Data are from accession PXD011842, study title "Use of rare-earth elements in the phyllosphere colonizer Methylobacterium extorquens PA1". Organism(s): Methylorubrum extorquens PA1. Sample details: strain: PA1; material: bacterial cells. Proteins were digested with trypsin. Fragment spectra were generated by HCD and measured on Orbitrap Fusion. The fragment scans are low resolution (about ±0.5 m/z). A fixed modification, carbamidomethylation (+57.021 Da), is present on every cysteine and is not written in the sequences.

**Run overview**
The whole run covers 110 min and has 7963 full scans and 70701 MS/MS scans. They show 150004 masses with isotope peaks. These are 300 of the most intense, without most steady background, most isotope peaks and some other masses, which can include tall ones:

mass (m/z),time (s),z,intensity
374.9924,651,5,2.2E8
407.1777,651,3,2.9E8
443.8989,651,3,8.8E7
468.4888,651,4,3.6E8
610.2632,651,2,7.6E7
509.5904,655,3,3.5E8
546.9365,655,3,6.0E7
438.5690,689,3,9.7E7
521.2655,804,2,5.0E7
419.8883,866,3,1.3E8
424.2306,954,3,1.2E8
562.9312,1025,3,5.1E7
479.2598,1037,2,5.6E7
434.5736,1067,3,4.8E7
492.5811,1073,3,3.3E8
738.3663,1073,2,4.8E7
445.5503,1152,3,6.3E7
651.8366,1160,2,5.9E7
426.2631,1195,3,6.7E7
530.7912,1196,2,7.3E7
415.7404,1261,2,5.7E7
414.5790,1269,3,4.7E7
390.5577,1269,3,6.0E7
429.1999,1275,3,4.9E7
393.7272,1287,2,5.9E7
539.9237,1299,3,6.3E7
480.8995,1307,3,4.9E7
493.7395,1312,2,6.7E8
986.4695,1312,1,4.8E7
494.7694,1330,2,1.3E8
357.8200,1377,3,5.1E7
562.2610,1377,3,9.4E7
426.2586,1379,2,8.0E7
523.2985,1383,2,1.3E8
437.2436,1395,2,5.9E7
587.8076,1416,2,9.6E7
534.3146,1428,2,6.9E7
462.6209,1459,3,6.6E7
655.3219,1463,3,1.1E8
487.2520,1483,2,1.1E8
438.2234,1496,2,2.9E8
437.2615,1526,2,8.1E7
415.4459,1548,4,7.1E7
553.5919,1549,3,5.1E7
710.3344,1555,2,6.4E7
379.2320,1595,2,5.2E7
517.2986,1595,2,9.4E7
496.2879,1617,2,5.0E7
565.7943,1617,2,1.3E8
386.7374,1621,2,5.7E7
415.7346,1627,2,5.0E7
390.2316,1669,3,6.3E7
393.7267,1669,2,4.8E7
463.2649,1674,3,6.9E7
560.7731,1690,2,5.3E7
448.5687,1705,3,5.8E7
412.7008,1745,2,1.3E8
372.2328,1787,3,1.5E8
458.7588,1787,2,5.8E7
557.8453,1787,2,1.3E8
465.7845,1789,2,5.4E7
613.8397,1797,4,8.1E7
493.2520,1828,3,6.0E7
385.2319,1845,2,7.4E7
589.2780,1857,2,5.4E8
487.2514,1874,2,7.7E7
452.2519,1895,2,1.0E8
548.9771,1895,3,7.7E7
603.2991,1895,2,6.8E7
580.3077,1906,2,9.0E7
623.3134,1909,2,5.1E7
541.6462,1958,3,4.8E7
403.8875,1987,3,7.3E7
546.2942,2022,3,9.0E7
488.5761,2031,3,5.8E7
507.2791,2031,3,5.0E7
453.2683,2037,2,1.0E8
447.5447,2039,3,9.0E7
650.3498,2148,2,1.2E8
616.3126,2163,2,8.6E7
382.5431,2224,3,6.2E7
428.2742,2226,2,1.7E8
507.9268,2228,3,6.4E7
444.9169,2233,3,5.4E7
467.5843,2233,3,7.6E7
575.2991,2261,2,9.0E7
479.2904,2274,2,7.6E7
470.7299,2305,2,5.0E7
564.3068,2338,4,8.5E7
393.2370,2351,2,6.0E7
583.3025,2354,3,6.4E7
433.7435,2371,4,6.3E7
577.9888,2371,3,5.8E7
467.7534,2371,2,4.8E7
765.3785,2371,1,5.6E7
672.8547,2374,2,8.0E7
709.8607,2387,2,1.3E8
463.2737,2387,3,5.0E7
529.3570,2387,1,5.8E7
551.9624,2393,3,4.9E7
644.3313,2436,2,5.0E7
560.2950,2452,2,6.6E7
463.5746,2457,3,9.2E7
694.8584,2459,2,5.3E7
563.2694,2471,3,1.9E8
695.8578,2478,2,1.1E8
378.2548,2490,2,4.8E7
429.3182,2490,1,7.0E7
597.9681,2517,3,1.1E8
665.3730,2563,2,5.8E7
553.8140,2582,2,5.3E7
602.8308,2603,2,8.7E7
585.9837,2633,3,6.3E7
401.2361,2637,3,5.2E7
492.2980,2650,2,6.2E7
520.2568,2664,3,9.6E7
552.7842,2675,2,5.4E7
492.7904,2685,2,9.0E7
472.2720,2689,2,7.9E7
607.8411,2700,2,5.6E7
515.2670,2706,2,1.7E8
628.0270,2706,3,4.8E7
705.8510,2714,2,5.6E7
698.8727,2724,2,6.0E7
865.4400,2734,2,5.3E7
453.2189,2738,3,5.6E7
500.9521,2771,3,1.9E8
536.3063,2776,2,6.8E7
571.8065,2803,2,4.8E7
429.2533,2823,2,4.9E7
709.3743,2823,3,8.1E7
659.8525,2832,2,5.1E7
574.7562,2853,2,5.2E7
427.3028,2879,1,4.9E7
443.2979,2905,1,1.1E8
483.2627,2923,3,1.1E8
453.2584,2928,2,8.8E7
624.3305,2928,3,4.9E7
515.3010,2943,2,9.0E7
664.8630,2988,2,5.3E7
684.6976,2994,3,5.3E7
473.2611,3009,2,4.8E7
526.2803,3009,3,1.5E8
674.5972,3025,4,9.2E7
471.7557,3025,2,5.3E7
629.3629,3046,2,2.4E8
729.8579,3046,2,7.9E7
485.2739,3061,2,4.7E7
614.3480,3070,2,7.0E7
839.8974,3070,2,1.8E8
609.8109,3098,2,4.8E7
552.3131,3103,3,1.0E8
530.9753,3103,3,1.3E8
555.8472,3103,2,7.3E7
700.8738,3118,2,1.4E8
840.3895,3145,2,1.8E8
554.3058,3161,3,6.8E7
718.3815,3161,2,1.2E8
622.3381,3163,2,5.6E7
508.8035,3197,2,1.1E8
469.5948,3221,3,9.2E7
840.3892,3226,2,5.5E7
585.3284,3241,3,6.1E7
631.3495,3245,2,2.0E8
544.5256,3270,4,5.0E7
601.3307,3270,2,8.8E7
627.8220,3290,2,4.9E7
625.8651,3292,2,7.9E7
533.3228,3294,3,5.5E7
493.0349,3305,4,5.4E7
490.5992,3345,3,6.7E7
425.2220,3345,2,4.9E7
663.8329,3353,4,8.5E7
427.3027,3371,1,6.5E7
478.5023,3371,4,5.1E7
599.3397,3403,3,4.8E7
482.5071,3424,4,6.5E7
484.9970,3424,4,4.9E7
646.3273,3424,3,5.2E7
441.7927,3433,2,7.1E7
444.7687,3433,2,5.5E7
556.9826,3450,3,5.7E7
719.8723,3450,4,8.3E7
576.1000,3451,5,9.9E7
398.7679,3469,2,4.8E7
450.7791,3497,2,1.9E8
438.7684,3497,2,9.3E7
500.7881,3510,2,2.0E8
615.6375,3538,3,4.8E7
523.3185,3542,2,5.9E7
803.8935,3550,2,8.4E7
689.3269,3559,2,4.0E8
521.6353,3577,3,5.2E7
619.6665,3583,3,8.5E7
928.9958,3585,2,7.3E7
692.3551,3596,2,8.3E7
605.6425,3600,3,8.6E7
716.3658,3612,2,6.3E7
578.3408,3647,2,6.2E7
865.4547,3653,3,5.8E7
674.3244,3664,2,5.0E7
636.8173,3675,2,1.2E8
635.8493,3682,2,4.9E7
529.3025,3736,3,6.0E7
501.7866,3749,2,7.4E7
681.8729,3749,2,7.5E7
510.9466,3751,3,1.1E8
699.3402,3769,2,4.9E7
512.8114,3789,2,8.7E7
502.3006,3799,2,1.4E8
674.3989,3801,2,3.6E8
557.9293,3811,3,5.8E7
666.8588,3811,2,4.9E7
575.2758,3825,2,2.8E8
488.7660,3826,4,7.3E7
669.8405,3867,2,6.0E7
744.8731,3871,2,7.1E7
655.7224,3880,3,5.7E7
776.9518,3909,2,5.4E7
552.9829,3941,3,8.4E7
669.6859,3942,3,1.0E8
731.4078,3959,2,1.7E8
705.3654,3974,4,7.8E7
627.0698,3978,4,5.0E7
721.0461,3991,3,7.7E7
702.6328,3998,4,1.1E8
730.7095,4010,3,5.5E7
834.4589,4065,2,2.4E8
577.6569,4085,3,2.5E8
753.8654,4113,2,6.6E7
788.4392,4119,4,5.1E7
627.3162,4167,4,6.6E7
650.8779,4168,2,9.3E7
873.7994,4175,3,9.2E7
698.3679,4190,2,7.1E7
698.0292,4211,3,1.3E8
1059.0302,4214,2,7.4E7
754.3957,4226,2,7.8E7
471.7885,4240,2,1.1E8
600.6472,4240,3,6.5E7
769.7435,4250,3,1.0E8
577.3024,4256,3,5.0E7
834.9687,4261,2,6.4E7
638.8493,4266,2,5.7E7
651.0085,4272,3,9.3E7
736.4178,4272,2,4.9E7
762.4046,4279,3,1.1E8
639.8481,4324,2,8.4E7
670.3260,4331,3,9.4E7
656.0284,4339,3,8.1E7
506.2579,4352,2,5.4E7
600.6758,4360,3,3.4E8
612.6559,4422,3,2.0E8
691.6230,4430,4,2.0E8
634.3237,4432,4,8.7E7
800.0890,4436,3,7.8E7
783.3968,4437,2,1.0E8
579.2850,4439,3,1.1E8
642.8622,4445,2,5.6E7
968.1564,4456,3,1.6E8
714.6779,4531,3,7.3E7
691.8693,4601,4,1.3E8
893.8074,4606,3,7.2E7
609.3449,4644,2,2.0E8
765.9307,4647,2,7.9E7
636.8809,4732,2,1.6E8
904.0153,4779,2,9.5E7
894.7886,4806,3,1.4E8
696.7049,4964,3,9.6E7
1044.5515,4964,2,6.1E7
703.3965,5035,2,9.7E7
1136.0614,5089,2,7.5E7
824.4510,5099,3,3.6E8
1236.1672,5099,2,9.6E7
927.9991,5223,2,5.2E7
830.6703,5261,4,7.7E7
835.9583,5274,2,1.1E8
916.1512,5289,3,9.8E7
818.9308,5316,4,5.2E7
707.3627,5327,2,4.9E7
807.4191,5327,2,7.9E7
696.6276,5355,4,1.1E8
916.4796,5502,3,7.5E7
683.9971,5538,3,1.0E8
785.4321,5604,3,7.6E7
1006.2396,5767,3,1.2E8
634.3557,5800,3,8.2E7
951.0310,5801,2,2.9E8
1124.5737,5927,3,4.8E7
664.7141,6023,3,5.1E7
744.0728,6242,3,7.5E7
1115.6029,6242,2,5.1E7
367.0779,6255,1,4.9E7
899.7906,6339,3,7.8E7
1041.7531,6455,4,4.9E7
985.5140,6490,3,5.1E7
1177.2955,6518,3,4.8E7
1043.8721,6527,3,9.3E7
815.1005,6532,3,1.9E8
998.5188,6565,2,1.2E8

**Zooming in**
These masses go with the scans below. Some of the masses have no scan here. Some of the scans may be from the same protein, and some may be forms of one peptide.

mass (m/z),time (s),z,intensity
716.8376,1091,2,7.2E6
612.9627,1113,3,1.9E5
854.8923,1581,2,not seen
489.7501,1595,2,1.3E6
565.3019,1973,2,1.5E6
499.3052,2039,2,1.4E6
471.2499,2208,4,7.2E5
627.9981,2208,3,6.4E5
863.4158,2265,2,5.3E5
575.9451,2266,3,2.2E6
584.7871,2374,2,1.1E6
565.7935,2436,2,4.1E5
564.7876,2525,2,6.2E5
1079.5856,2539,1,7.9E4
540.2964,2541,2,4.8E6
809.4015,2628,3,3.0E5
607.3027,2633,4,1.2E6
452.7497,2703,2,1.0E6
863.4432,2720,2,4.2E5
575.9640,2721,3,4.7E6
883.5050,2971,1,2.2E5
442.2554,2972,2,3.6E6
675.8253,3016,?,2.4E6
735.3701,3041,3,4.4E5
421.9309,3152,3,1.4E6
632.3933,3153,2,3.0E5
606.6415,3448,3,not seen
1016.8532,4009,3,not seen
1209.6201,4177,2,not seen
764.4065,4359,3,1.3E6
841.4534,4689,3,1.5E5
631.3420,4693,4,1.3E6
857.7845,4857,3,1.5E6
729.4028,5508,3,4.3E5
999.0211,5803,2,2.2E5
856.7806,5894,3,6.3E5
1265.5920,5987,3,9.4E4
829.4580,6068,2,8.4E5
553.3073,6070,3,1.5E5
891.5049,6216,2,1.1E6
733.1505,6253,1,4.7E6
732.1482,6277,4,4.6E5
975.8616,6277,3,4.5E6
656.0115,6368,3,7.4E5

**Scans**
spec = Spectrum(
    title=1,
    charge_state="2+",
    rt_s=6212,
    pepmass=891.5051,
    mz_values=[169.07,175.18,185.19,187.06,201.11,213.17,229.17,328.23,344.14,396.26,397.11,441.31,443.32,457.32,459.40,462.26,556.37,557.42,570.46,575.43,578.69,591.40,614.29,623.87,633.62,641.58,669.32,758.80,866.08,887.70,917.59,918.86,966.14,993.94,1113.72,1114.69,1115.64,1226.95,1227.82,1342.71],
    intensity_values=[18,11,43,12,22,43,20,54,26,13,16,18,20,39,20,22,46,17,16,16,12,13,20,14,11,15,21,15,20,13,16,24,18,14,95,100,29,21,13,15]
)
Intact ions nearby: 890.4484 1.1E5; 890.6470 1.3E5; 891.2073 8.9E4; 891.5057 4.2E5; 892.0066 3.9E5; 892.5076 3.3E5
Assignments: 175.18 = y1, 462.26 = y4, 575.43 = y5, 917.59 = y8, 459.40 = y8++, 1113.72 = y10, 213.17 = b2, 328.23 = b3, 441.31 = b4, 556.37 = b5, 669.32 = b6, 344.14 = y3-NH3, 185.19 = a2, 557.42 = b5 isotope
Rank 1: VLDLDLPVQTLLTADR (0.99)
Source protein: Protein HflC (BK022_00530, A0A1S1P5Q4, Methylorubrum extorquens)

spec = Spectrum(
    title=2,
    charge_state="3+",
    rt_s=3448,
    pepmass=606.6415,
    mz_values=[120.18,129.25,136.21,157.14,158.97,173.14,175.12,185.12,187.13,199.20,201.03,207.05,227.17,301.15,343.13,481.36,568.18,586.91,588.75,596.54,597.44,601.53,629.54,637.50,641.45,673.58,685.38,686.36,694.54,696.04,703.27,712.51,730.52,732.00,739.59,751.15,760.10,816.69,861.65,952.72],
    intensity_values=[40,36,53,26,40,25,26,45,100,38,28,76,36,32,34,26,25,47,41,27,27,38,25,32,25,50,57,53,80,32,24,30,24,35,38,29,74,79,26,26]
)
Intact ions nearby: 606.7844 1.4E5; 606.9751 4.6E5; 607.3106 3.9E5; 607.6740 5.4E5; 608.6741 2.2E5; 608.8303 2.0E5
Assignments: 586.91 = y10++, 637.50 = y11++, 694.54 = y12++, 760.10 = y13++, 816.69 = y14++, 187.13 = b2, 201.03 = y2-NH3, 751.15 = y13-H2O++, 158.97 = a2
Rank 1: ADLMNTIQEDVNKQAK (0.90)
Source protein: Protein HflC (BK022_00530, A0A1S1P5Q4, Methylorubrum extorquens)

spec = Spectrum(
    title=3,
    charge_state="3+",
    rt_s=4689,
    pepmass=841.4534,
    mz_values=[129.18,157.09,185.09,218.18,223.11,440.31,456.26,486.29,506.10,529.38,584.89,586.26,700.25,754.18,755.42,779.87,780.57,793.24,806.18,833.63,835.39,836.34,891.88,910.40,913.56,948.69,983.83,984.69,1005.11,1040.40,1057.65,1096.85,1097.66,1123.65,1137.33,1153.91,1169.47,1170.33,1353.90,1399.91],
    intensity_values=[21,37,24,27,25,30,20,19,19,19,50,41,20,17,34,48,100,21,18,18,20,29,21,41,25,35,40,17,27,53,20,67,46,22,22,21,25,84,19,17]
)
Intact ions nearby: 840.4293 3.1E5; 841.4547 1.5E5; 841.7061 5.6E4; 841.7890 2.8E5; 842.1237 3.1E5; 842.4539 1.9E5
Assignments: 218.18 = y2, 833.63 = y7, 1057.65 = y9, 529.38 = y9++, 1399.91 = y13, 700.25 = y13++, 1169.47 = y22++, 780.57 = y22+++, 185.09 = b2, 755.42 = b7, 913.56 = b9, 506.10 = b10++, 1123.65 = b11, 910.40 = b18++, 983.83 = b19++, 1040.40 = b20++, 1096.85 = b21++, 129.18 = y1-H2O, 157.09 = a2, 835.39 = prec-H2O+++
Rank 1: AIPMRADTGPIGGDLSHEFIILAK (0.99)
Source protein: Proline--tRNA ligase (proS, A9W1L5, Methylorubrum extorquens)

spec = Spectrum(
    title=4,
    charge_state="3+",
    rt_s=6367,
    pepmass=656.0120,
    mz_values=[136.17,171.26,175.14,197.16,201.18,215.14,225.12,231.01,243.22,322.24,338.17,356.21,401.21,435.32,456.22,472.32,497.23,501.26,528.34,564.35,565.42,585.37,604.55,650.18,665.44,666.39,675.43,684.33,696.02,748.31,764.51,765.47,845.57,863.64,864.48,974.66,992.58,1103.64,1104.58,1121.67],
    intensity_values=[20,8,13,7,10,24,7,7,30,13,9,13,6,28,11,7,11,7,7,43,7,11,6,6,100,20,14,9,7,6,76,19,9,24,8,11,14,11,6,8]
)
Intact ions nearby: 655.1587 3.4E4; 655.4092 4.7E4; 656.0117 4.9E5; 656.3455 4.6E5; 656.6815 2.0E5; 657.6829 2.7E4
Assignments: 175.14 = y1, 322.24 = y2, 435.32 = y3, 564.35 = y4, 665.44 = y5, 764.51 = y6, 863.64 = y7, 992.58 = y8, 497.23 = y8++, 1121.67 = y9, 696.02 = y12++, 243.22 = b2, 356.21 = b3, 1103.64 = b10, 225.12 = b2-H2O, 501.26 = b4-H2O, 215.14 = a2, 845.57 = b8 or y7-H2O, 974.66 = b9 or y8-H2O, 650.18 = prec-H2O+++, 136.17 = immonium Y, 565.42 = y4 isotope, 666.39 = y5 isotope, 765.47 = y6 isotope, 864.48 = y7 isotope
Rank 1: ELLYGPTAEEVVTEIFR (0.99)
Source protein: Proline--tRNA ligase (proS, A9W1L5, Methylorubrum extorquens)

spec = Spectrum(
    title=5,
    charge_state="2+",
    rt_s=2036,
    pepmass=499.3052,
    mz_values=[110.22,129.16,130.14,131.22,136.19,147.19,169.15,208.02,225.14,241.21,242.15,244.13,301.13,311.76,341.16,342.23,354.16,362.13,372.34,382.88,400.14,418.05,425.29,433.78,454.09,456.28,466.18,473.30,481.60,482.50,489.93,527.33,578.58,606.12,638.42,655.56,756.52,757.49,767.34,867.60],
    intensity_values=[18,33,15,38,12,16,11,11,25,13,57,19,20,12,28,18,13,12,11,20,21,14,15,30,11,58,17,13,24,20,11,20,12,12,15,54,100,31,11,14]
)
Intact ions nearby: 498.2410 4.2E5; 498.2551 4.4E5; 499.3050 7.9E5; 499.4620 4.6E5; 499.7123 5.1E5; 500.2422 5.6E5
Assignments: 147.19 = y1, 456.28 = y4, 527.33 = y5, 655.56 = y7, 756.52 = y8, 242.15 = b2, 400.14 = b4, 129.16 = y1-H2O, 638.42 = y7-NH3, 225.14 = b2-NH3, 372.34 = a4, 757.49 = y8 isotope
Rank 1: LQTGAAPVLK (0.99)
Source protein: a variant or close relative of Periplasmic binding protein associated to improved cobalt uptake (Modular protein) (TK0001_4792, A0A2N9AVM5, Methylorubrum extorquens)

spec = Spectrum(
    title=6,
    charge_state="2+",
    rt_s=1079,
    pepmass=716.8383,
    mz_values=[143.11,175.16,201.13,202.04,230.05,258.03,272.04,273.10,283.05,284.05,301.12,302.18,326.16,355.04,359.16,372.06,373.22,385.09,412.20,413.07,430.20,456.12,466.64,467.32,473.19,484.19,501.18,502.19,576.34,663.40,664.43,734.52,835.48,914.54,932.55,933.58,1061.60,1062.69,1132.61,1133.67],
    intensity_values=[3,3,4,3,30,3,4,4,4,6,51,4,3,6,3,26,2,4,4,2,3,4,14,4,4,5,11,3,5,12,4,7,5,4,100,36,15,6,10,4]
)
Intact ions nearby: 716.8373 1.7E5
Assignments: 175.16 = y1, 576.34 = y6, 663.40 = y7, 734.52 = y8, 835.48 = y9, 932.55 = y10, 466.64 = y10++, 1061.60 = y11, 1132.61 = y12, 230.05 = b2, 301.12 = b3, 372.06 = b4, 501.18 = b5, 283.05 = b3-H2O, 284.05 = b3-NH3, 355.04 = b4-NH3, 484.19 = b5-NH3, 473.19 = a5, 373.22 = b4 isotope, 502.19 = b5 isotope, 664.43 = y7 isotope, 933.58 = y10 isotope, 1062.69 = y11 isotope, 1133.67 = y12 isotope
Rank 1: NDAAEPTASGSGTVR (0.99)
Source protein: Protein HflC (BK022_00530, A0A1S1P5Q4, Methylorubrum extorquens)

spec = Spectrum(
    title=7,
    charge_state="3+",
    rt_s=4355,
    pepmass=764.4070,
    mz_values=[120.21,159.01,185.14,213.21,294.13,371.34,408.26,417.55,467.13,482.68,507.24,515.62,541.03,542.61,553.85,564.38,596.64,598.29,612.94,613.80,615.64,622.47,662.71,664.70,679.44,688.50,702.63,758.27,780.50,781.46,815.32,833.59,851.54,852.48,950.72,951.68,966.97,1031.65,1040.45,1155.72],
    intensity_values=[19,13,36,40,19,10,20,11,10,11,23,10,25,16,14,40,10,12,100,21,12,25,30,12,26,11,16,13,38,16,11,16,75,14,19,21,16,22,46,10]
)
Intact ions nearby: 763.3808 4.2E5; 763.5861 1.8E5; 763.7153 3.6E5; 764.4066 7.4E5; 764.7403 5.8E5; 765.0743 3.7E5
Assignments: 294.13 = y2, 408.26 = y3, 507.24 = y4, 564.38 = y5, 679.44 = y6, 780.50 = y7, 851.54 = y8, 950.72 = y9, 966.97 = y19++, 1040.45 = y20++, 213.21 = b2, 1155.72 = b11, 833.59 = y8-H2O, 612.94 = b12-H2O++, 185.14 = a2, 120.21 = immonium F, 852.48 = y8 isotope
Rank 1: VLFEGRPLDGASVVATDGVNFK (0.99)
Source protein: Periplasmic binding protein associated to improved cobalt uptake (Modular protein) (TK0001_4792, A0A2N9AVM5, Methylorubrum extorquens)

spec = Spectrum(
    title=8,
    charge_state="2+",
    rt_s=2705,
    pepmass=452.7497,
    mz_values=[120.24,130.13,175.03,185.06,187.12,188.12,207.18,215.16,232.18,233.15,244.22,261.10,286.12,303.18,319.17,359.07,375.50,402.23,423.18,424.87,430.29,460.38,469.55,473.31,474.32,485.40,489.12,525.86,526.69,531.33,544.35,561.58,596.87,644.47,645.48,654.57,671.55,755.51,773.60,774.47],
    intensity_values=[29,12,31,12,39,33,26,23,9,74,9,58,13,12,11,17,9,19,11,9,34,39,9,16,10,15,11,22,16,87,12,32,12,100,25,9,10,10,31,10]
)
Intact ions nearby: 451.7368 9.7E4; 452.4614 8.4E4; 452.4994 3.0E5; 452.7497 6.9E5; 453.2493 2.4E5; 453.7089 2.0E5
Assignments: 175.03 = y1, 359.07 = y3, 430.29 = y4, 531.33 = y5, 644.47 = y6, 773.60 = y7, 261.10 = b2, 755.51 = y7-H2O, 233.15 = a2, 645.48 = y6 isotope, 774.47 = y7 isotope
Rank 1: MELTAAIR (0.99)
Source protein: Ribonuclease H (rnhA, A9W185, Methylorubrum extorquens)

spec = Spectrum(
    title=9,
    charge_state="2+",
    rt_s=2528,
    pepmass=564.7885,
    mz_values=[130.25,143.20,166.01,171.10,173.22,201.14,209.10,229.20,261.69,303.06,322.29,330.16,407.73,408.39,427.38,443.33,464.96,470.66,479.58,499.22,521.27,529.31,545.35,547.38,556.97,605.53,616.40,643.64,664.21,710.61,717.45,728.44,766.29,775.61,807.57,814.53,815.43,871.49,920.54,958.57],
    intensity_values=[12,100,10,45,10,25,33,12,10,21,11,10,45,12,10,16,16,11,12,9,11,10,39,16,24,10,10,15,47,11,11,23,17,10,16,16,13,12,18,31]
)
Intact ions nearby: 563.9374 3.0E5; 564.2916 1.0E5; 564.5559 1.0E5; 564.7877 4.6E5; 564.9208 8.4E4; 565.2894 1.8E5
Assignments: 545.35 = y4, 616.40 = y5, 717.45 = y6, 814.53 = y7, 407.73 = y7++, 871.49 = y8, 958.57 = y9, 529.31 = y10++, 171.10 = b2, 130.25 = y1-NH3, 143.20 = a2
Rank 1: AVSGPTAPWDK (0.99)
Source protein: Periplasmic binding protein associated to improved cobalt uptake (Modular protein) (TK0001_4792, A0A2N9AVM5, Methylorubrum extorquens)

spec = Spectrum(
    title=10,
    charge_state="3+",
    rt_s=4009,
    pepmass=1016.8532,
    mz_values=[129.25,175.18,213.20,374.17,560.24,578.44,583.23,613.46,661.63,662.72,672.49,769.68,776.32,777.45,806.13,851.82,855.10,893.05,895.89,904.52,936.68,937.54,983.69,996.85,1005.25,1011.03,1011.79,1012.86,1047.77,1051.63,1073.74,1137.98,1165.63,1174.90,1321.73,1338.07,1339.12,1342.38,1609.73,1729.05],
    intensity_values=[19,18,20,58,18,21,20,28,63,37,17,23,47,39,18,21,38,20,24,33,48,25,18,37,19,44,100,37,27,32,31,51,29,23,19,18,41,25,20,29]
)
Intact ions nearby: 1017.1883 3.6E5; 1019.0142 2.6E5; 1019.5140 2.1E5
Relative to scan 7, this peptide measures about 757.34 Da heavier. Shared peaks include that scan's b2. Moved by the same mass: scan 7's y2 to 1051.63 (y9 here), y3 to 1165.63 (y10 here), y5 to 1321.73 (y12 here).
Assignments: 175.18 = y1, 374.17 = y3, 560.24 = y5, 776.32 = y7, 904.52 = y8, 1051.63 = y9, 1165.63 = y10, 583.23 = y10++, 1321.73 = y12, 661.63 = y12++, 769.68 = y14++, 1011.79 = y20++, 213.20 = b2, 578.44 = b11++, 893.05 = b18++, 1338.07 = b26++, 672.49 = y6-NH3, 1011.03 = prec-H2O+++
Rank 1: VLFEGRPLDGASVVATDGVNFKSEADQAR (0.90)
Source protein: Periplasmic binding protein associated to improved cobalt uptake (Modular protein) (TK0001_4792, A0A2N9AVM5, Methylorubrum extorquens)

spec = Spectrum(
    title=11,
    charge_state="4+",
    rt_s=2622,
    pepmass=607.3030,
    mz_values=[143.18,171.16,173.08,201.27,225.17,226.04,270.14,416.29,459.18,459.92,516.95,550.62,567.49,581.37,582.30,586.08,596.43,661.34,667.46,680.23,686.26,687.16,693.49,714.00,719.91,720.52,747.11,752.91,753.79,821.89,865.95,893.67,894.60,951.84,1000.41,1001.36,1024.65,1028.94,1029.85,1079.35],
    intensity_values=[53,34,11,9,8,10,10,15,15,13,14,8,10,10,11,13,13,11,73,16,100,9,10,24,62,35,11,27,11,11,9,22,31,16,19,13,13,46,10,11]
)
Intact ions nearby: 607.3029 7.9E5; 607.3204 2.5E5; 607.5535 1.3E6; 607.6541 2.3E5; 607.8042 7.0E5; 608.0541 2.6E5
Assignments: 416.29 = y4, 893.67 = y9, 1024.65 = y10, 581.37 = y11++, 821.89 = y15++, 596.43 = y17+++, 951.84 = y18++, 1000.41 = y19++, 667.46 = y19+++, 1028.94 = y20++, 686.26 = y20+++, 1079.35 = y21++, 719.91 = y21+++, 752.91 = y22+++, 171.16 = b2, 270.14 = b3, 143.18 = a2
Rank 1: AVVTGPDGSERPVHMGSYGIGPSR (0.99)
Source protein: Proline--tRNA ligase (proS, A9W1L5, Methylorubrum extorquens)

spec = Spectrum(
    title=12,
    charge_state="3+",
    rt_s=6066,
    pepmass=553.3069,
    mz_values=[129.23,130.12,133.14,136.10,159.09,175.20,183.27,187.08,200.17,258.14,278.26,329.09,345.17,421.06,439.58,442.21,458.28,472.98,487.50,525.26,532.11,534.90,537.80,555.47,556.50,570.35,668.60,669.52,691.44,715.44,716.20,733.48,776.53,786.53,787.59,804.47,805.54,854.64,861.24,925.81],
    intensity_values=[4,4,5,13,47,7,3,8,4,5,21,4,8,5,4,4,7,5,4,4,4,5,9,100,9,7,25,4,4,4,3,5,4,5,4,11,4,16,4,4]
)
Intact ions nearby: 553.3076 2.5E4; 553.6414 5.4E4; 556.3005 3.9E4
Assignments: 175.20 = y1, 345.17 = y3, 555.47 = y5, 278.26 = y5++, 668.60 = y6, 854.64 = y7, 258.14 = b2, 329.09 = b3, 570.35 = b6, 804.47 = b8, 715.44 = b7-H2O, 786.53 = b8-H2O, 136.10 = immonium Y, 159.09 = immonium W, 556.50 = y5 isotope, 669.52 = y6 isotope, 805.54 = b8 isotope
Rank 1: QEAAGIYAWLPLGLR (0.99)
Source protein: Proline--tRNA ligase (proS, A9W1L5, Methylorubrum extorquens)

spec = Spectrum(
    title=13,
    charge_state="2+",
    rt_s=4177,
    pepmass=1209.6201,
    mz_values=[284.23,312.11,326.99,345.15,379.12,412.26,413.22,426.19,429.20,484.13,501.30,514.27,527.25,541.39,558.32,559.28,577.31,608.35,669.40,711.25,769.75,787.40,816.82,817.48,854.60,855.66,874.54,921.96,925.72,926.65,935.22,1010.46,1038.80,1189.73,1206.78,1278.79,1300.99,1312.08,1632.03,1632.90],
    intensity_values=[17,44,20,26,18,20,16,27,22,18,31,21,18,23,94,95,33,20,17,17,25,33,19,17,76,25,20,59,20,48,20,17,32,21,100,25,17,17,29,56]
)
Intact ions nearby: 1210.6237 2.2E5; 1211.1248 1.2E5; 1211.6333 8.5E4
Assignments: 558.32 = y5, 854.60 = y8, 925.72 = y9, 1038.80 = y10, 1206.78 = y12, 1632.03 = y17, 816.82 = y17++, 921.96 = y19++, 577.31 = b6, 787.40 = b8, 541.39 = y5-NH3, 669.40 = y6-NH3, 1189.73 = y12-NH3, 429.20 = b5-NH3, 559.28 = b6-H2O, 855.66 = y8 isotope
Rank 1: TSGEAMPLPADAAPALAPAQPVQSK (0.90)
Source protein: Ribonuclease H (rnhA, A9W185, Methylorubrum extorquens)

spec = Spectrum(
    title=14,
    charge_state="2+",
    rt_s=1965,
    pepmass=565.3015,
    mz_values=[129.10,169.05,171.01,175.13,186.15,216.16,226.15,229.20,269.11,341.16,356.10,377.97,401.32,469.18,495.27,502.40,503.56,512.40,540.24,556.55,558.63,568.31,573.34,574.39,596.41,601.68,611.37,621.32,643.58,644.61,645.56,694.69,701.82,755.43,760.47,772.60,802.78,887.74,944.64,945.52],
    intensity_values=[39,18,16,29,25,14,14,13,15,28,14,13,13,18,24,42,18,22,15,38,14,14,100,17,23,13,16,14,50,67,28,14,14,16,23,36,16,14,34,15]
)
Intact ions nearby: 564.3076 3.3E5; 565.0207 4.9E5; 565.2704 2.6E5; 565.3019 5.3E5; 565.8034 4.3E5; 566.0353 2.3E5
Assignments: 175.13 = y1, 401.32 = y3, 502.40 = y4, 573.34 = y5, 644.61 = y6, 772.60 = y7, 887.74 = y8, 944.64 = y9, 186.15 = b2, 755.43 = y7-NH3, 169.05 = b2-NH3, 226.15 = b3-NH3, 341.16 = b4-NH3, 469.18 = b5-NH3, 540.24 = b6-NH3, 611.37 = b7-NH3, 556.55 = prec-H2O++, 503.56 = y4 isotope, 574.39 = y5 isotope, 645.56 = y6 isotope, 945.52 = y9 isotope
Rank 1: ANGDQAATLIR (0.99)
Source protein: Protein HflC (BK022_00530, A0A1S1P5Q4, Methylorubrum extorquens)

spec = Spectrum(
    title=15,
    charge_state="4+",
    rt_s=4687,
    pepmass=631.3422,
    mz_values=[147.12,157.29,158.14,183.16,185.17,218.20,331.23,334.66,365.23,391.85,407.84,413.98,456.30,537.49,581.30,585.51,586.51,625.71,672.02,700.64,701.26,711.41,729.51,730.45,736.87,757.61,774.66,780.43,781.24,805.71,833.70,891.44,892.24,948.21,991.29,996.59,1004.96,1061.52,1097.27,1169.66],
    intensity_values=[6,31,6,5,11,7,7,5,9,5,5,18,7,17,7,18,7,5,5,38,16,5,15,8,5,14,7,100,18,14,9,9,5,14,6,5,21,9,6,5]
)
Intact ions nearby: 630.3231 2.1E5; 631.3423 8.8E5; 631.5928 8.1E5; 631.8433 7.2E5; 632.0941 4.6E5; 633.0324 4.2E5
The same neutral mass as scan 3, in a different charge state and at about the same time. Shared peaks include scan 3's b2, y2, y7, y13++, y22++ and y22+++.
Assignments: 147.12 = y1, 218.20 = y2, 331.23 = y3, 833.70 = y7, 672.02 = y12++, 700.64 = y13++, 805.71 = y15++, 537.49 = y15+++, 1169.66 = y22++, 780.43 = y22+++, 185.17 = b2, 157.29 = a2
Rank 1: AIPMRADTGPIGGDLSHEFIILAK (0.90)
Source protein: Proline--tRNA ligase (proS, A9W1L5, Methylorubrum extorquens)

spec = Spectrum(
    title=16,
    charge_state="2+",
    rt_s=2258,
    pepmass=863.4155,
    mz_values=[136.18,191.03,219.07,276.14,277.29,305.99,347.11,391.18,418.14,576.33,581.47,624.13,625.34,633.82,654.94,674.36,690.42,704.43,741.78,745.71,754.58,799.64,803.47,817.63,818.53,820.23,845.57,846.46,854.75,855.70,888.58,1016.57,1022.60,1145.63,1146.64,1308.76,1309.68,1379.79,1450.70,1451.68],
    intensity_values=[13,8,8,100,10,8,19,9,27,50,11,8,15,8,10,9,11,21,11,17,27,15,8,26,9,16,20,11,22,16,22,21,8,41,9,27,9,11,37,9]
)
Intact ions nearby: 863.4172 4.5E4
Assignments: 276.14 = y2, 391.18 = y3, 576.33 = y5, 704.43 = y6, 817.63 = y7, 888.58 = y8, 1016.57 = y9, 1145.63 = y10, 1308.76 = y11, 654.94 = y11++, 1379.79 = y12, 690.42 = y12++, 754.58 = y13++, 820.23 = y14++, 219.07 = b2, 347.11 = b3, 418.14 = b4, 581.47 = b5, 1022.60 = b9, 1450.70 = b13, 191.03 = a2, 854.75 = prec-H2O++, 136.18 = immonium Y, 818.53 = y7 isotope, 1146.64 = y10 isotope, 1309.68 = y11 isotope, 1451.68 = b13 isotope
Rank 1: SMQAYEQALKGQDTR (0.99)
Source protein: Protein HflC (BK022_00530, A0A1S1P5Q4, Methylorubrum extorquens)

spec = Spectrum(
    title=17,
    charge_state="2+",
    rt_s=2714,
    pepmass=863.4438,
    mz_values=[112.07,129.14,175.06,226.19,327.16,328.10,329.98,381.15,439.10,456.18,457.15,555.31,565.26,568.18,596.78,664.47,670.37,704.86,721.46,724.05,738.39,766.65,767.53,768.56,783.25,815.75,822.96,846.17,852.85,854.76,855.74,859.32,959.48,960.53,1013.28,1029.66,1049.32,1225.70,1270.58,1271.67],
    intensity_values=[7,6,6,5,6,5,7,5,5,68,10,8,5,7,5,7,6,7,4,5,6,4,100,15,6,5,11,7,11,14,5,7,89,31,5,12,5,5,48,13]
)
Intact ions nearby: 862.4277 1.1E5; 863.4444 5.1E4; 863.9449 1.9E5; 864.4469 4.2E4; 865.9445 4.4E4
Assignments: 175.06 = y1, 456.18 = y4, 670.37 = y6, 767.53 = y7, 1225.70 = y11, 959.48 = b9, 1270.58 = b12, 327.16 = b4-H2O, 854.76 = prec-H2O++, 457.15 = y4 isotope, 768.56 = y7 isotope, 960.53 = b9 isotope, 1271.67 = b12 isotope
Rank 1: ASGERETLDPVDLPAR (0.90)
Source protein: Proline--tRNA ligase (proS, A9W1L5, Methylorubrum extorquens)

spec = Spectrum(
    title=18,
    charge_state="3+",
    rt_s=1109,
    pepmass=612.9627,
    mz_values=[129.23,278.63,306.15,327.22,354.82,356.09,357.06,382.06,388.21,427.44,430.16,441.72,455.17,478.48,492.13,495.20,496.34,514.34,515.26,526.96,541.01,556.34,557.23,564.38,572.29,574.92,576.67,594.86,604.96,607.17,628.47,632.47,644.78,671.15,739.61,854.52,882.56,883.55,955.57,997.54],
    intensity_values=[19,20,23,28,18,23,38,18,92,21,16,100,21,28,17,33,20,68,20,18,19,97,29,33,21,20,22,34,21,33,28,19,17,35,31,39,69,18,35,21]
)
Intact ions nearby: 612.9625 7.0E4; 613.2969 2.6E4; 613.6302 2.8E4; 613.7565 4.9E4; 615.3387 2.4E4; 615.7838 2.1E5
Assignments: 388.21 = y4, 556.34 = y6, 671.15 = y7, 882.56 = y9, 441.72 = y9++, 514.34 = b5, 306.15 = b6++, 739.61 = b7, 854.52 = b8, 955.57 = b9, 478.48 = b9++, 526.96 = b10++, 129.23 = y1-H2O, 541.01 = y11-H2O++, 604.96 = y12-H2O++, 574.92 = b11-H2O++, 632.47 = b12-H2O++, 607.17 = prec-H2O+++, 515.26 = b5 isotope, 557.23 = y6 isotope, 883.55 = y9 isotope
Rank 1: KGVNDPQDTPNDPAPSGK (0.99)
Source protein: MotB family protein (KEC54_03470, A0AAX3WGJ7, Methylorubrum extorquens)

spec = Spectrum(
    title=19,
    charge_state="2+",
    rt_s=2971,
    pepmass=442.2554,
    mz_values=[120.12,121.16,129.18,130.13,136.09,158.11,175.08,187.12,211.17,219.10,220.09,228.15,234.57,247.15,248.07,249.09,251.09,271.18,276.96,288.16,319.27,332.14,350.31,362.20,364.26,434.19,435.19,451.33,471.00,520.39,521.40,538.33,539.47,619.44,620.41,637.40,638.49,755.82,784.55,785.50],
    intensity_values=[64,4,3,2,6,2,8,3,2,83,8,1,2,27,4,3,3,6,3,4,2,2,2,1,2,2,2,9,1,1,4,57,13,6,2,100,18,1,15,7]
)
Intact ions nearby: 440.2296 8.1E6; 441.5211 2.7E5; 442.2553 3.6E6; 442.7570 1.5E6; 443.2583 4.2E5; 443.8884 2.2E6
Assignments: 175.08 = y1, 288.16 = y2, 451.33 = y3, 538.33 = y4, 637.40 = y5, 784.55 = y6, 247.15 = b2, 271.18 = y2-NH3, 521.40 = y4-NH3, 619.44 = y5-H2O, 219.10 = a2, 120.12 = immonium F, 136.09 = immonium Y, 539.47 = y4 isotope, 638.49 = y5 isotope, 785.50 = y6 isotope
Rank 1: VFVSYLR (0.99)
Source protein: Proline--tRNA ligase (proS, A9W1L5, Methylorubrum extorquens)

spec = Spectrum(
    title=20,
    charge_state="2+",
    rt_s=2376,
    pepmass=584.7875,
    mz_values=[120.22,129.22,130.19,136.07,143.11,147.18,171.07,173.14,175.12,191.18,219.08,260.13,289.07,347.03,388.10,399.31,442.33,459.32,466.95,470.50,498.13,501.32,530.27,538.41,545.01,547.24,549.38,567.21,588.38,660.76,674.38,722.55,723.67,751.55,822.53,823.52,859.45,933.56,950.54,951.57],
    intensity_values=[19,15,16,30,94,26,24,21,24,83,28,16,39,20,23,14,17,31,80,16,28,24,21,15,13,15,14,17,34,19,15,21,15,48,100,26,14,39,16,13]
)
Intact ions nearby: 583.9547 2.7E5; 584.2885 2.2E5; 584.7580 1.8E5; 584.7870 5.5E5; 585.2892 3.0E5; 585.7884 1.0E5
Against scan 16, the neutral mass is about 557.26 Da lighter. Recurring here: scan 16's b2 and b3. Shifted by that mass: scan 16's y6 to 147.18 (y1 here), y7 to 260.13 (y2 here), y9 to 459.32 (y4 here), y10 to 588.38 (y5 here), y11 to 751.55 (y6 here).
Assignments: 147.18 = y1, 260.13 = y2, 459.32 = y4, 588.38 = y5, 751.55 = y6, 822.53 = y7, 950.54 = y8, 219.08 = b2, 347.03 = b3, 129.22 = y1-H2O, 130.19 = y1-NH3, 442.33 = y4-NH3, 466.95 = y8-H2O++, 191.18 = a2, 136.07 = immonium Y, 823.52 = y7 isotope
Rank 1: SMQAYEQALK (0.99)
Source protein: Protein HflC (BK022_00530, A0A1S1P5Q4, Methylorubrum extorquens)

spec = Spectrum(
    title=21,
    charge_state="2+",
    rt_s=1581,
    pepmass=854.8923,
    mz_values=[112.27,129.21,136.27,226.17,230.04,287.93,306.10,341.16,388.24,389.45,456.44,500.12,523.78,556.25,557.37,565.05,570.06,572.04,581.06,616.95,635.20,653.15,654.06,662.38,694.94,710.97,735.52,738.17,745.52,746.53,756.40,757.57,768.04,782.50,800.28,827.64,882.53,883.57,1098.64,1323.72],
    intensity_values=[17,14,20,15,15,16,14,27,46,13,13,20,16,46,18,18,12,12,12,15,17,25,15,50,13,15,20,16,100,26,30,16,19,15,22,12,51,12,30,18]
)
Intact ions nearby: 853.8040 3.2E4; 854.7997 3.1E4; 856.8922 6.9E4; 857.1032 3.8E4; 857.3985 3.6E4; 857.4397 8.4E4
Against scan 18, the neutral mass is about 128.10 Da lighter. Recurring here: scan 18's y4, y6 and y9. Moved by the same mass: scan 18's b9 to 827.64 (b8 here).
Assignments: 388.24 = y4, 556.25 = y6, 882.53 = y9, 1098.64 = y11, 1323.72 = y13, 662.38 = y13++, 827.64 = b8, 710.97 = y14-H2O++, 768.04 = y15-H2O++, 129.21 = a2 or y1-H2O, 557.37 = y6 isotope, 883.57 = y9 isotope
Rank 1: GVNDPQDTPNDPAPSGK (0.90)
Source protein: MotB family protein (KEC54_03470, A0AAX3WGJ7, Methylorubrum extorquens)

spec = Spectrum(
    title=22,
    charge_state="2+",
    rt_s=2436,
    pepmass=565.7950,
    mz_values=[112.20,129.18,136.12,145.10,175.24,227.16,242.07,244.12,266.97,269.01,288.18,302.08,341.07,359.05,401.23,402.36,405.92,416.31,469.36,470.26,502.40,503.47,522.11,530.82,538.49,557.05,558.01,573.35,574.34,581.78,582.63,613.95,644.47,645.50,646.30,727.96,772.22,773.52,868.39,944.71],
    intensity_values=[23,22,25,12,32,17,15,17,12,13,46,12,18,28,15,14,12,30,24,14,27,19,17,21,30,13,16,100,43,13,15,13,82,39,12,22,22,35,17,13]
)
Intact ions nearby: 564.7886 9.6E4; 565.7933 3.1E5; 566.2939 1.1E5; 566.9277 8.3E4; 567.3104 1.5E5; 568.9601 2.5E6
Relative to scan 14, this peptide measures about 0.99 Da heavier. Shared peaks include scan 14's y1, y3, y4, y5, y6, y7 and y9.
Assignments: 175.24 = y1, 288.18 = y2, 401.23 = y3, 502.40 = y4, 573.35 = y5, 644.47 = y6, 772.22 = y7, 944.71 = y9, 244.12 = b3, 359.05 = b4, 227.16 = b3-NH3, 341.07 = b4-H2O, 557.05 = prec-H2O++, 574.34 = y5 isotope, 645.50 = y6 isotope
Rank 1: AN[Deamidated]GDQAATLIR (0.98)
Source protein: Protein HflC (BK022_00530, A0A1S1P5Q4, Methylorubrum extorquens)

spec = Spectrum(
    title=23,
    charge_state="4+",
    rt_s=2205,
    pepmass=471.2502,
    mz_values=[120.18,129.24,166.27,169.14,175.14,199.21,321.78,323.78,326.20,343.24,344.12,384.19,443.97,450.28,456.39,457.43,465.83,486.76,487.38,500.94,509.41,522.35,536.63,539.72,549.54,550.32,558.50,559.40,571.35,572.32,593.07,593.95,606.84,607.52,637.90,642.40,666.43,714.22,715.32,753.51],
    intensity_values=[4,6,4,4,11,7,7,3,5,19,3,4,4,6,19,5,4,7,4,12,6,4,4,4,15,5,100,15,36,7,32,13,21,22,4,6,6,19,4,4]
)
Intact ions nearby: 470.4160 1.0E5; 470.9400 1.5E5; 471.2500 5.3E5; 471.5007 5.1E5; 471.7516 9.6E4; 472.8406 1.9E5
Assignments: 175.14 = y1, 343.24 = y3, 456.39 = y4, 571.35 = y5, 500.94 = b9++, 558.50 = b10++, 606.84 = b11++, 714.22 = b13++, 326.20 = y3-NH3, 457.43 = y4 isotope, 572.32 = y5 isotope
Rank 1: RASGERETLDPVDLPAR (0.99)
Source protein: Proline--tRNA ligase (proS, A9W1L5, Methylorubrum extorquens)

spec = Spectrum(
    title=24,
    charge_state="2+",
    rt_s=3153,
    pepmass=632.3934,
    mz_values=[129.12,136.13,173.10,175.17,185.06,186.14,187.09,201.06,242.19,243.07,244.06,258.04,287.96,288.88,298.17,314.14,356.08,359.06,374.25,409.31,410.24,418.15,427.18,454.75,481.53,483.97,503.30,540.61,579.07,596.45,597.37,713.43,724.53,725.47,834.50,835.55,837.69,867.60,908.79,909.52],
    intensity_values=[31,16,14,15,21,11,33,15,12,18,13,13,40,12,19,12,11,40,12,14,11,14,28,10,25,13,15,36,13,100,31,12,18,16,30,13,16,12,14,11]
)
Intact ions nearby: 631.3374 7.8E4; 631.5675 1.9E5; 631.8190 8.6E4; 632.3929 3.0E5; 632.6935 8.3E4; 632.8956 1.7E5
Assignments: 175.17 = y1, 596.45 = y6, 724.53 = y7, 837.69 = y8, 483.97 = y9++, 185.06 = b2, 298.17 = b3, 427.18 = b4, 409.31 = b4-H2O, 540.61 = y10++ or b5, 597.37 = y6 isotope
Rank 1: LALELKPPGVAR (0.99)
Source protein: Ribonuclease H (rnhA, A9W185, Methylorubrum extorquens)

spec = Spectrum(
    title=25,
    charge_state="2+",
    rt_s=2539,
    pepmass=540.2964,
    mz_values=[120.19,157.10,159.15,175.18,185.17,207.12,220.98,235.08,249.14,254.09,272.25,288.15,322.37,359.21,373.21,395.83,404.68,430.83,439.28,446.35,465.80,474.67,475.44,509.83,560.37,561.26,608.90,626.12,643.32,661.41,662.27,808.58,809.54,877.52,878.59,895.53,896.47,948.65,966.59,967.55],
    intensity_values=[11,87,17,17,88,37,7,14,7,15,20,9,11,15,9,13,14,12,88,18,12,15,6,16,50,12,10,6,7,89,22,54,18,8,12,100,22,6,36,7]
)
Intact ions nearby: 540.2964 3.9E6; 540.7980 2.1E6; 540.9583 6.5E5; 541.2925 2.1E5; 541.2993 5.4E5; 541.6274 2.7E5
Assignments: 175.18 = y1, 288.15 = y2, 359.21 = y3, 446.35 = y4, 560.37 = y5, 661.41 = y6, 808.58 = y7, 404.68 = y7++, 895.53 = y8, 966.59 = y9, 185.17 = b2, 272.25 = b3, 643.32 = y6-H2O, 322.37 = y6-H2O++, 395.83 = y7-H2O++, 878.59 = y8-NH3, 439.28 = y8-H2O++, 948.65 = y9-H2O, 254.09 = b3-H2O, 157.10 = a2, 877.52 = y8-H2O or a9, 120.19 = immonium F, 561.26 = y5 isotope, 662.27 = y6 isotope, 809.54 = y7 isotope, 896.47 = y8 isotope, 967.55 = y9 isotope
Rank 1: LASFTNSALR (0.99)
Source protein: Protein HflC (BK022_00530, A0A1S1P5Q4, Methylorubrum extorquens)

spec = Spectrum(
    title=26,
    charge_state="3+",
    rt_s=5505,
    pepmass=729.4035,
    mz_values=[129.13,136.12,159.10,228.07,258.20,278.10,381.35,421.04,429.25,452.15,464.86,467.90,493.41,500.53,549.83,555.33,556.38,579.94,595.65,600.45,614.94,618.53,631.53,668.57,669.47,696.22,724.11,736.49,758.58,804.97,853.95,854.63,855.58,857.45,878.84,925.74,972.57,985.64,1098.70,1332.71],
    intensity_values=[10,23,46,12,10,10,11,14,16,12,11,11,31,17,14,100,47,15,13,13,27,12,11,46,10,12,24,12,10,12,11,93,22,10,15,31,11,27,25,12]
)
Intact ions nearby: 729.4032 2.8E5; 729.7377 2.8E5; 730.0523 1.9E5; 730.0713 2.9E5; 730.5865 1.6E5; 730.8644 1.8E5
Compared with scan 12, the neutral mass is about 528.29 Da heavier. Recurring here: scan 12's y5, y6 and y7. Shifted by that mass: scan 12's b3 to 857.45 (b8 here), b6 to 1098.70 (b11 here), b8 to 1332.71 (b13 here).
Assignments: 555.33 = y5, 668.57 = y6, 854.63 = y7, 925.74 = y8, 129.13 = b2, 857.45 = b8, 429.25 = b8++, 464.86 = b9++, 985.64 = b10, 493.41 = b10++, 1098.70 = b11, 549.83 = b11++, 631.53 = b12++, 1332.71 = b13, 136.12 = immonium Y, 159.10 = immonium W, 556.38 = y5 isotope, 669.47 = y6 isotope, 855.58 = y7 isotope
Rank 1: AGMIRQEAAGIYAWLPLGLR (0.90)
Source protein: Proline--tRNA ligase (proS, A9W1L5, Methylorubrum extorquens)

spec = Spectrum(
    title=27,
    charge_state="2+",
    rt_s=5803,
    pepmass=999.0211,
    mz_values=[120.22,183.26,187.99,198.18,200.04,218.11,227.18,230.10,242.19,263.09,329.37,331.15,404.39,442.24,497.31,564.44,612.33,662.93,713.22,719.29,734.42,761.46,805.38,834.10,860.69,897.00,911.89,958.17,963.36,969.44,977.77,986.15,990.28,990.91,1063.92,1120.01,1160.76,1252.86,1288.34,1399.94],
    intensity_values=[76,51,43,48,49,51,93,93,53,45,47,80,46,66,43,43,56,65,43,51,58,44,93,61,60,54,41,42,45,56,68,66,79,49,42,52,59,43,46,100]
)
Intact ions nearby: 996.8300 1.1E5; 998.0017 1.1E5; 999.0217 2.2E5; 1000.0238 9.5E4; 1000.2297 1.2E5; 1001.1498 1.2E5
Assignments: 218.11 = y2, 1399.94 = y13, 805.38 = y15++, 230.10 = b2, 331.15 = b3 or y3, 834.10 = y16++ or b16++, 990.28 = prec-H2O++, 120.22 = immonium F
Rank 1: [Carbamyl]-ADTGPIGGDLSHEFIILAK (0.35)
Source protein: Proline--tRNA ligase (proS, A9W1L5, Methylorubrum extorquens), if the peptide is right

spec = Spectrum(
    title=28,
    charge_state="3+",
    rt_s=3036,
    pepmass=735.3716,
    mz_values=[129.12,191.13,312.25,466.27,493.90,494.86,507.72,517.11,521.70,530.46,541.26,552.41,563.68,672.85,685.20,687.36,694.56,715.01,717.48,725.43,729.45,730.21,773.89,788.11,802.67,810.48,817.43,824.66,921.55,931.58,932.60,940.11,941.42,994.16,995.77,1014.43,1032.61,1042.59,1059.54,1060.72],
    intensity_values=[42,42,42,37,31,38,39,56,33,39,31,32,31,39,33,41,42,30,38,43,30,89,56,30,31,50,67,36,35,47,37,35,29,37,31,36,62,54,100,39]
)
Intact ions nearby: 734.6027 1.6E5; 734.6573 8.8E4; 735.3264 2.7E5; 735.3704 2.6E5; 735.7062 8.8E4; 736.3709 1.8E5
Assignments: 687.36 = y6, 802.67 = y7, 1059.54 = y9, 530.46 = y9++, 694.56 = y12++, 817.43 = b7, 1032.61 = b9, 517.11 = b9++, 994.16 = b17++, 129.12 = y1-H2O, 466.27 = b8++ or y8++, 931.58 = y8 or b8, 729.45 = prec-H2O+++, 1060.72 = y9 isotope
Rank 1: TERADLMNTIQEDVNKQAK (0.90)
Source protein: Protein HflC (BK022_00530, A0A1S1P5Q4, Methylorubrum extorquens)

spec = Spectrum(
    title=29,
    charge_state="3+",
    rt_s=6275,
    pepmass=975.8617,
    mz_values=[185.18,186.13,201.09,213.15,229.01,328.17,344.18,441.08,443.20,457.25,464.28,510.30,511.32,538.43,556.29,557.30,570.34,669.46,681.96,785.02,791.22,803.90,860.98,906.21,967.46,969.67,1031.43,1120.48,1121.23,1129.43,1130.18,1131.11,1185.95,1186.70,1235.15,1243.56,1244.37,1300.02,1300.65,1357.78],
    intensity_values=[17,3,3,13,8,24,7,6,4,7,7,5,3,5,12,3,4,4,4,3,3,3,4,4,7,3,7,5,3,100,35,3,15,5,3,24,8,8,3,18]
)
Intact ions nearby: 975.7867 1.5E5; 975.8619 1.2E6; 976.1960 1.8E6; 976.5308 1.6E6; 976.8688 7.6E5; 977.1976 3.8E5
Compared with scan 1, this peptide measures about 1143.57 Da heavier. Recurring here: that scan's b2, b3, b5 and b6.
Assignments: 464.28 = y4, 967.46 = y17++, 1129.43 = y20++, 1185.95 = y21++, 1243.56 = y22++, 1300.02 = y23++, 213.15 = b2, 328.17 = b3, 556.29 = b5, 669.46 = b6, 1300.65 = y11-H2O, 185.18 = a2, 557.30 = b5 isotope
Rank 1: VLDLDLPVQTLLTADRQNLEVDAFAR (0.90)
Source protein: Protein HflC (BK022_00530, A0A1S1P5Q4, Methylorubrum extorquens)

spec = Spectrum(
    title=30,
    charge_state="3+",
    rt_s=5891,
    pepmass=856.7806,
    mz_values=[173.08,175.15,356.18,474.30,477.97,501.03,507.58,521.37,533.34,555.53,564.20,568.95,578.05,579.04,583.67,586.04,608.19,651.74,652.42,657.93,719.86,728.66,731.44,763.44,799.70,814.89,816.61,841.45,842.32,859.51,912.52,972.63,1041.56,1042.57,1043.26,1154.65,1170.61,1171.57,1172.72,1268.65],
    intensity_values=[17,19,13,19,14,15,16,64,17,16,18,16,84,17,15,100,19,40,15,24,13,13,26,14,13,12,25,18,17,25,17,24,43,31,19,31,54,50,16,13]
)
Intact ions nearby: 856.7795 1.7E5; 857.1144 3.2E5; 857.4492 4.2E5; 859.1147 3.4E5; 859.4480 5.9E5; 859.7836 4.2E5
Assignments: 175.15 = y1, 474.30 = y3, 731.44 = y6, 859.51 = y7, 972.63 = y8, 1170.61 = y10, 586.04 = y10++, 651.74 = y11++, 912.52 = b9, 1041.56 = b10, 521.37 = b10++, 1154.65 = b11, 578.05 = b11++, 841.45 = y7-H2O, 568.95 = b11-H2O++, 173.08 = a2, 1042.57 = b10 isotope, 1171.57 = y10 isotope
Rank 1: AEQDRAGAIEILMPTIQAADLWR (0.99)
Source protein: Proline--tRNA ligase (proS, A9W1L5, Methylorubrum extorquens)

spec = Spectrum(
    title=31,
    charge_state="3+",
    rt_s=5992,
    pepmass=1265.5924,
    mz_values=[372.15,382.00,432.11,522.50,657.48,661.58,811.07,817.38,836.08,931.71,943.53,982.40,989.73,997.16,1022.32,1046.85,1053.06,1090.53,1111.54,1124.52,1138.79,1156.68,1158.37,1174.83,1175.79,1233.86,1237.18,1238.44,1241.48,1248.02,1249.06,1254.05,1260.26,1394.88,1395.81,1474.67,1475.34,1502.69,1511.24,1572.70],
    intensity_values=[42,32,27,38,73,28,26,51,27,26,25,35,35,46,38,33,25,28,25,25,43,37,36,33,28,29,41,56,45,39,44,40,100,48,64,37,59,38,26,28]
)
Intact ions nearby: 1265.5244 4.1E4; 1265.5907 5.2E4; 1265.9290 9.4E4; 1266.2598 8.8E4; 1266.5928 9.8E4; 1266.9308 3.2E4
Assignments: 372.15 = y4, 657.48 = y6, 522.50 = y9++, 1158.37 = y10, 661.58 = y11++, 811.07 = y14++, 931.71 = y17++, 982.40 = y18++, 1046.85 = y19++, 1138.79 = y21++, 1238.44 = y23++, 1394.88 = y26++, 1474.67 = y27++, 1572.70 = b16-H2O, 1022.32 = b21-H2O++
Rank 1: VGDGACDTACAEIQAALETAGLSVLYDDRDERPGAK (0.90)
Source protein: Proline--tRNA ligase (proS, A9W1L5, Methylorubrum extorquens)

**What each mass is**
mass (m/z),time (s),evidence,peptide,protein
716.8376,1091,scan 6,NDAAEPTASGSGTVR,Protein HflC (A0A1S1P5Q4)
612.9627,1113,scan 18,KGVNDPQDTPNDPAPSGK,MotB family protein (A0AAX3WGJ7)
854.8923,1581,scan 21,GVNDPQDTPNDPAPSGK,MotB family protein (A0AAX3WGJ7)
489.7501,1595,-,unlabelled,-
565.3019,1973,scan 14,ANGDQAATLIR,Protein HflC (A0A1S1P5Q4)
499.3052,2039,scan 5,LQTGAAPVLK,a variant or close relative of Periplasmic binding protein associated to improved cobalt uptake (Modular protein) (A0A2N9AVM5)
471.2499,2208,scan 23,RASGERETLDPVDLPAR,proS
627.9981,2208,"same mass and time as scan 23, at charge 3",RASGERETLDPVDLPAR,proS
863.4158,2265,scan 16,SMQAYEQALKGQDTR,Protein HflC (A0A1S1P5Q4)
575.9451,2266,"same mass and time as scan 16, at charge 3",SMQAYEQALKGQDTR,Protein HflC (A0A1S1P5Q4)
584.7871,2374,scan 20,SMQAYEQALK,Protein HflC (A0A1S1P5Q4)
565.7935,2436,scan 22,AN[Deamidated]GDQAATLIR,Protein HflC (A0A1S1P5Q4)
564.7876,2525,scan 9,AVSGPTAPWDK,Periplasmic binding protein associated to improved cobalt uptake (Modular protein) (A0A2N9AVM5)
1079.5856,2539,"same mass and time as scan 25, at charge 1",LASFTNSALR,Protein HflC (A0A1S1P5Q4)
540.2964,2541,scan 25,LASFTNSALR,Protein HflC (A0A1S1P5Q4)
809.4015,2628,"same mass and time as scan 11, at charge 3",AVVTGPDGSERPVHMGSYGIGPSR,proS
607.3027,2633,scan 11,AVVTGPDGSERPVHMGSYGIGPSR,proS
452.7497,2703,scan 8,MELTAAIR,rnhA
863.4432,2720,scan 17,ASGERETLDPVDLPAR,proS
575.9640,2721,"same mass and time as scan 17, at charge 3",ASGERETLDPVDLPAR,proS
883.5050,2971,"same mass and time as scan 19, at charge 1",VFVSYLR,proS
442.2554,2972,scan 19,VFVSYLR,proS
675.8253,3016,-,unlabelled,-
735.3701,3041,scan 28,TERADLMNTIQEDVNKQAK,Protein HflC (A0A1S1P5Q4)
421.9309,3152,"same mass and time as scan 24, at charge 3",LALELKPPGVAR,rnhA
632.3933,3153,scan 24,LALELKPPGVAR,rnhA
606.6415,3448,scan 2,ADLMNTIQEDVNKQAK,Protein HflC (A0A1S1P5Q4)
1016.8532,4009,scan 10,VLFEGRPLDGASVVATDGVNFKSEADQAR,Periplasmic binding protein associated to improved cobalt uptake (Modular protein) (A0A2N9AVM5)
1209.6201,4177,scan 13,TSGEAMPLPADAAPALAPAQPVQSK,rnhA
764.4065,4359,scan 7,VLFEGRPLDGASVVATDGVNFK,Periplasmic binding protein associated to improved cobalt uptake (Modular protein) (A0A2N9AVM5)
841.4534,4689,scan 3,AIPMRADTGPIGGDLSHEFIILAK,proS
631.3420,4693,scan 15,AIPMRADTGPIGGDLSHEFIILAK,proS
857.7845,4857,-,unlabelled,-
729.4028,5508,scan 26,AGMIRQEAAGIYAWLPLGLR,proS
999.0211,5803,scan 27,[Carbamyl]-ADTGPIGGDLSHEFIILAK (only a guess),"proS, if the peptide is right"
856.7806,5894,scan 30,AEQDRAGAIEILMPTIQAADLWR,proS
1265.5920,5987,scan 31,VGDGACDTACAEIQAALETAGLSVLYDDRDERPGAK,proS
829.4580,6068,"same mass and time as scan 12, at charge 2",QEAAGIYAWLPLGLR,proS
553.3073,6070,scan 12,QEAAGIYAWLPLGLR,proS
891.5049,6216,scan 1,VLDLDLPVQTLLTADR,Protein HflC (A0A1S1P5Q4)
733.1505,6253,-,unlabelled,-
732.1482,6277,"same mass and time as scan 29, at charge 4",VLDLDLPVQTLLTADRQNLEVDAFAR,Protein HflC (A0A1S1P5Q4)
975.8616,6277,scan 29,VLDLDLPVQTLLTADRQNLEVDAFAR,Protein HflC (A0A1S1P5Q4)
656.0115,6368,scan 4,ELLYGPTAEEVVTEIFR,proS

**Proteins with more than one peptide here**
- Scans 1, 2, 6, 14, 16, 20, 22, 25, 28 and 29: 9 peptides of Protein HflC (BK022_00530, A0A1S1P5Q4, Methylorubrum extorquens). These scans cover residues 73-98, 121-130, 144-162, 203-213, 262-276 and 302-316 of its 316 residues.
- Scans 3, 4, 11, 12, 15, 17, 19, 23, 26, 30 and 31: 10 peptides of Proline--tRNA ligase (proS, A9W1L5, Methylorubrum extorquens). These scans cover residues 29-48, 59-81, 103-119, 177-183, 192-215, 300-323, 356-391 and 421-437 of its 441 residues. Scan 27 may belong here too.
- Scans 5, 7, 9 and 10: 4 peptides of Periplasmic binding protein associated to improved cobalt uptake (Modular protein) (TK0001_4792, A0A2N9AVM5, Methylorubrum extorquens) or of its close relatives.
- Scans 8, 13 and 24: 3 peptides of Ribonuclease H (rnhA, A9W185, Methylorubrum extorquens). These scans cover residues 48-55, 149-173 and 208-219 of its 228 residues.
- Scans 18 and 21: 2 peptides of MotB family protein (KEC54_03470, A0AAX3WGJ7, Methylorubrum extorquens). These scans cover residues 75-92 of its 468 residues.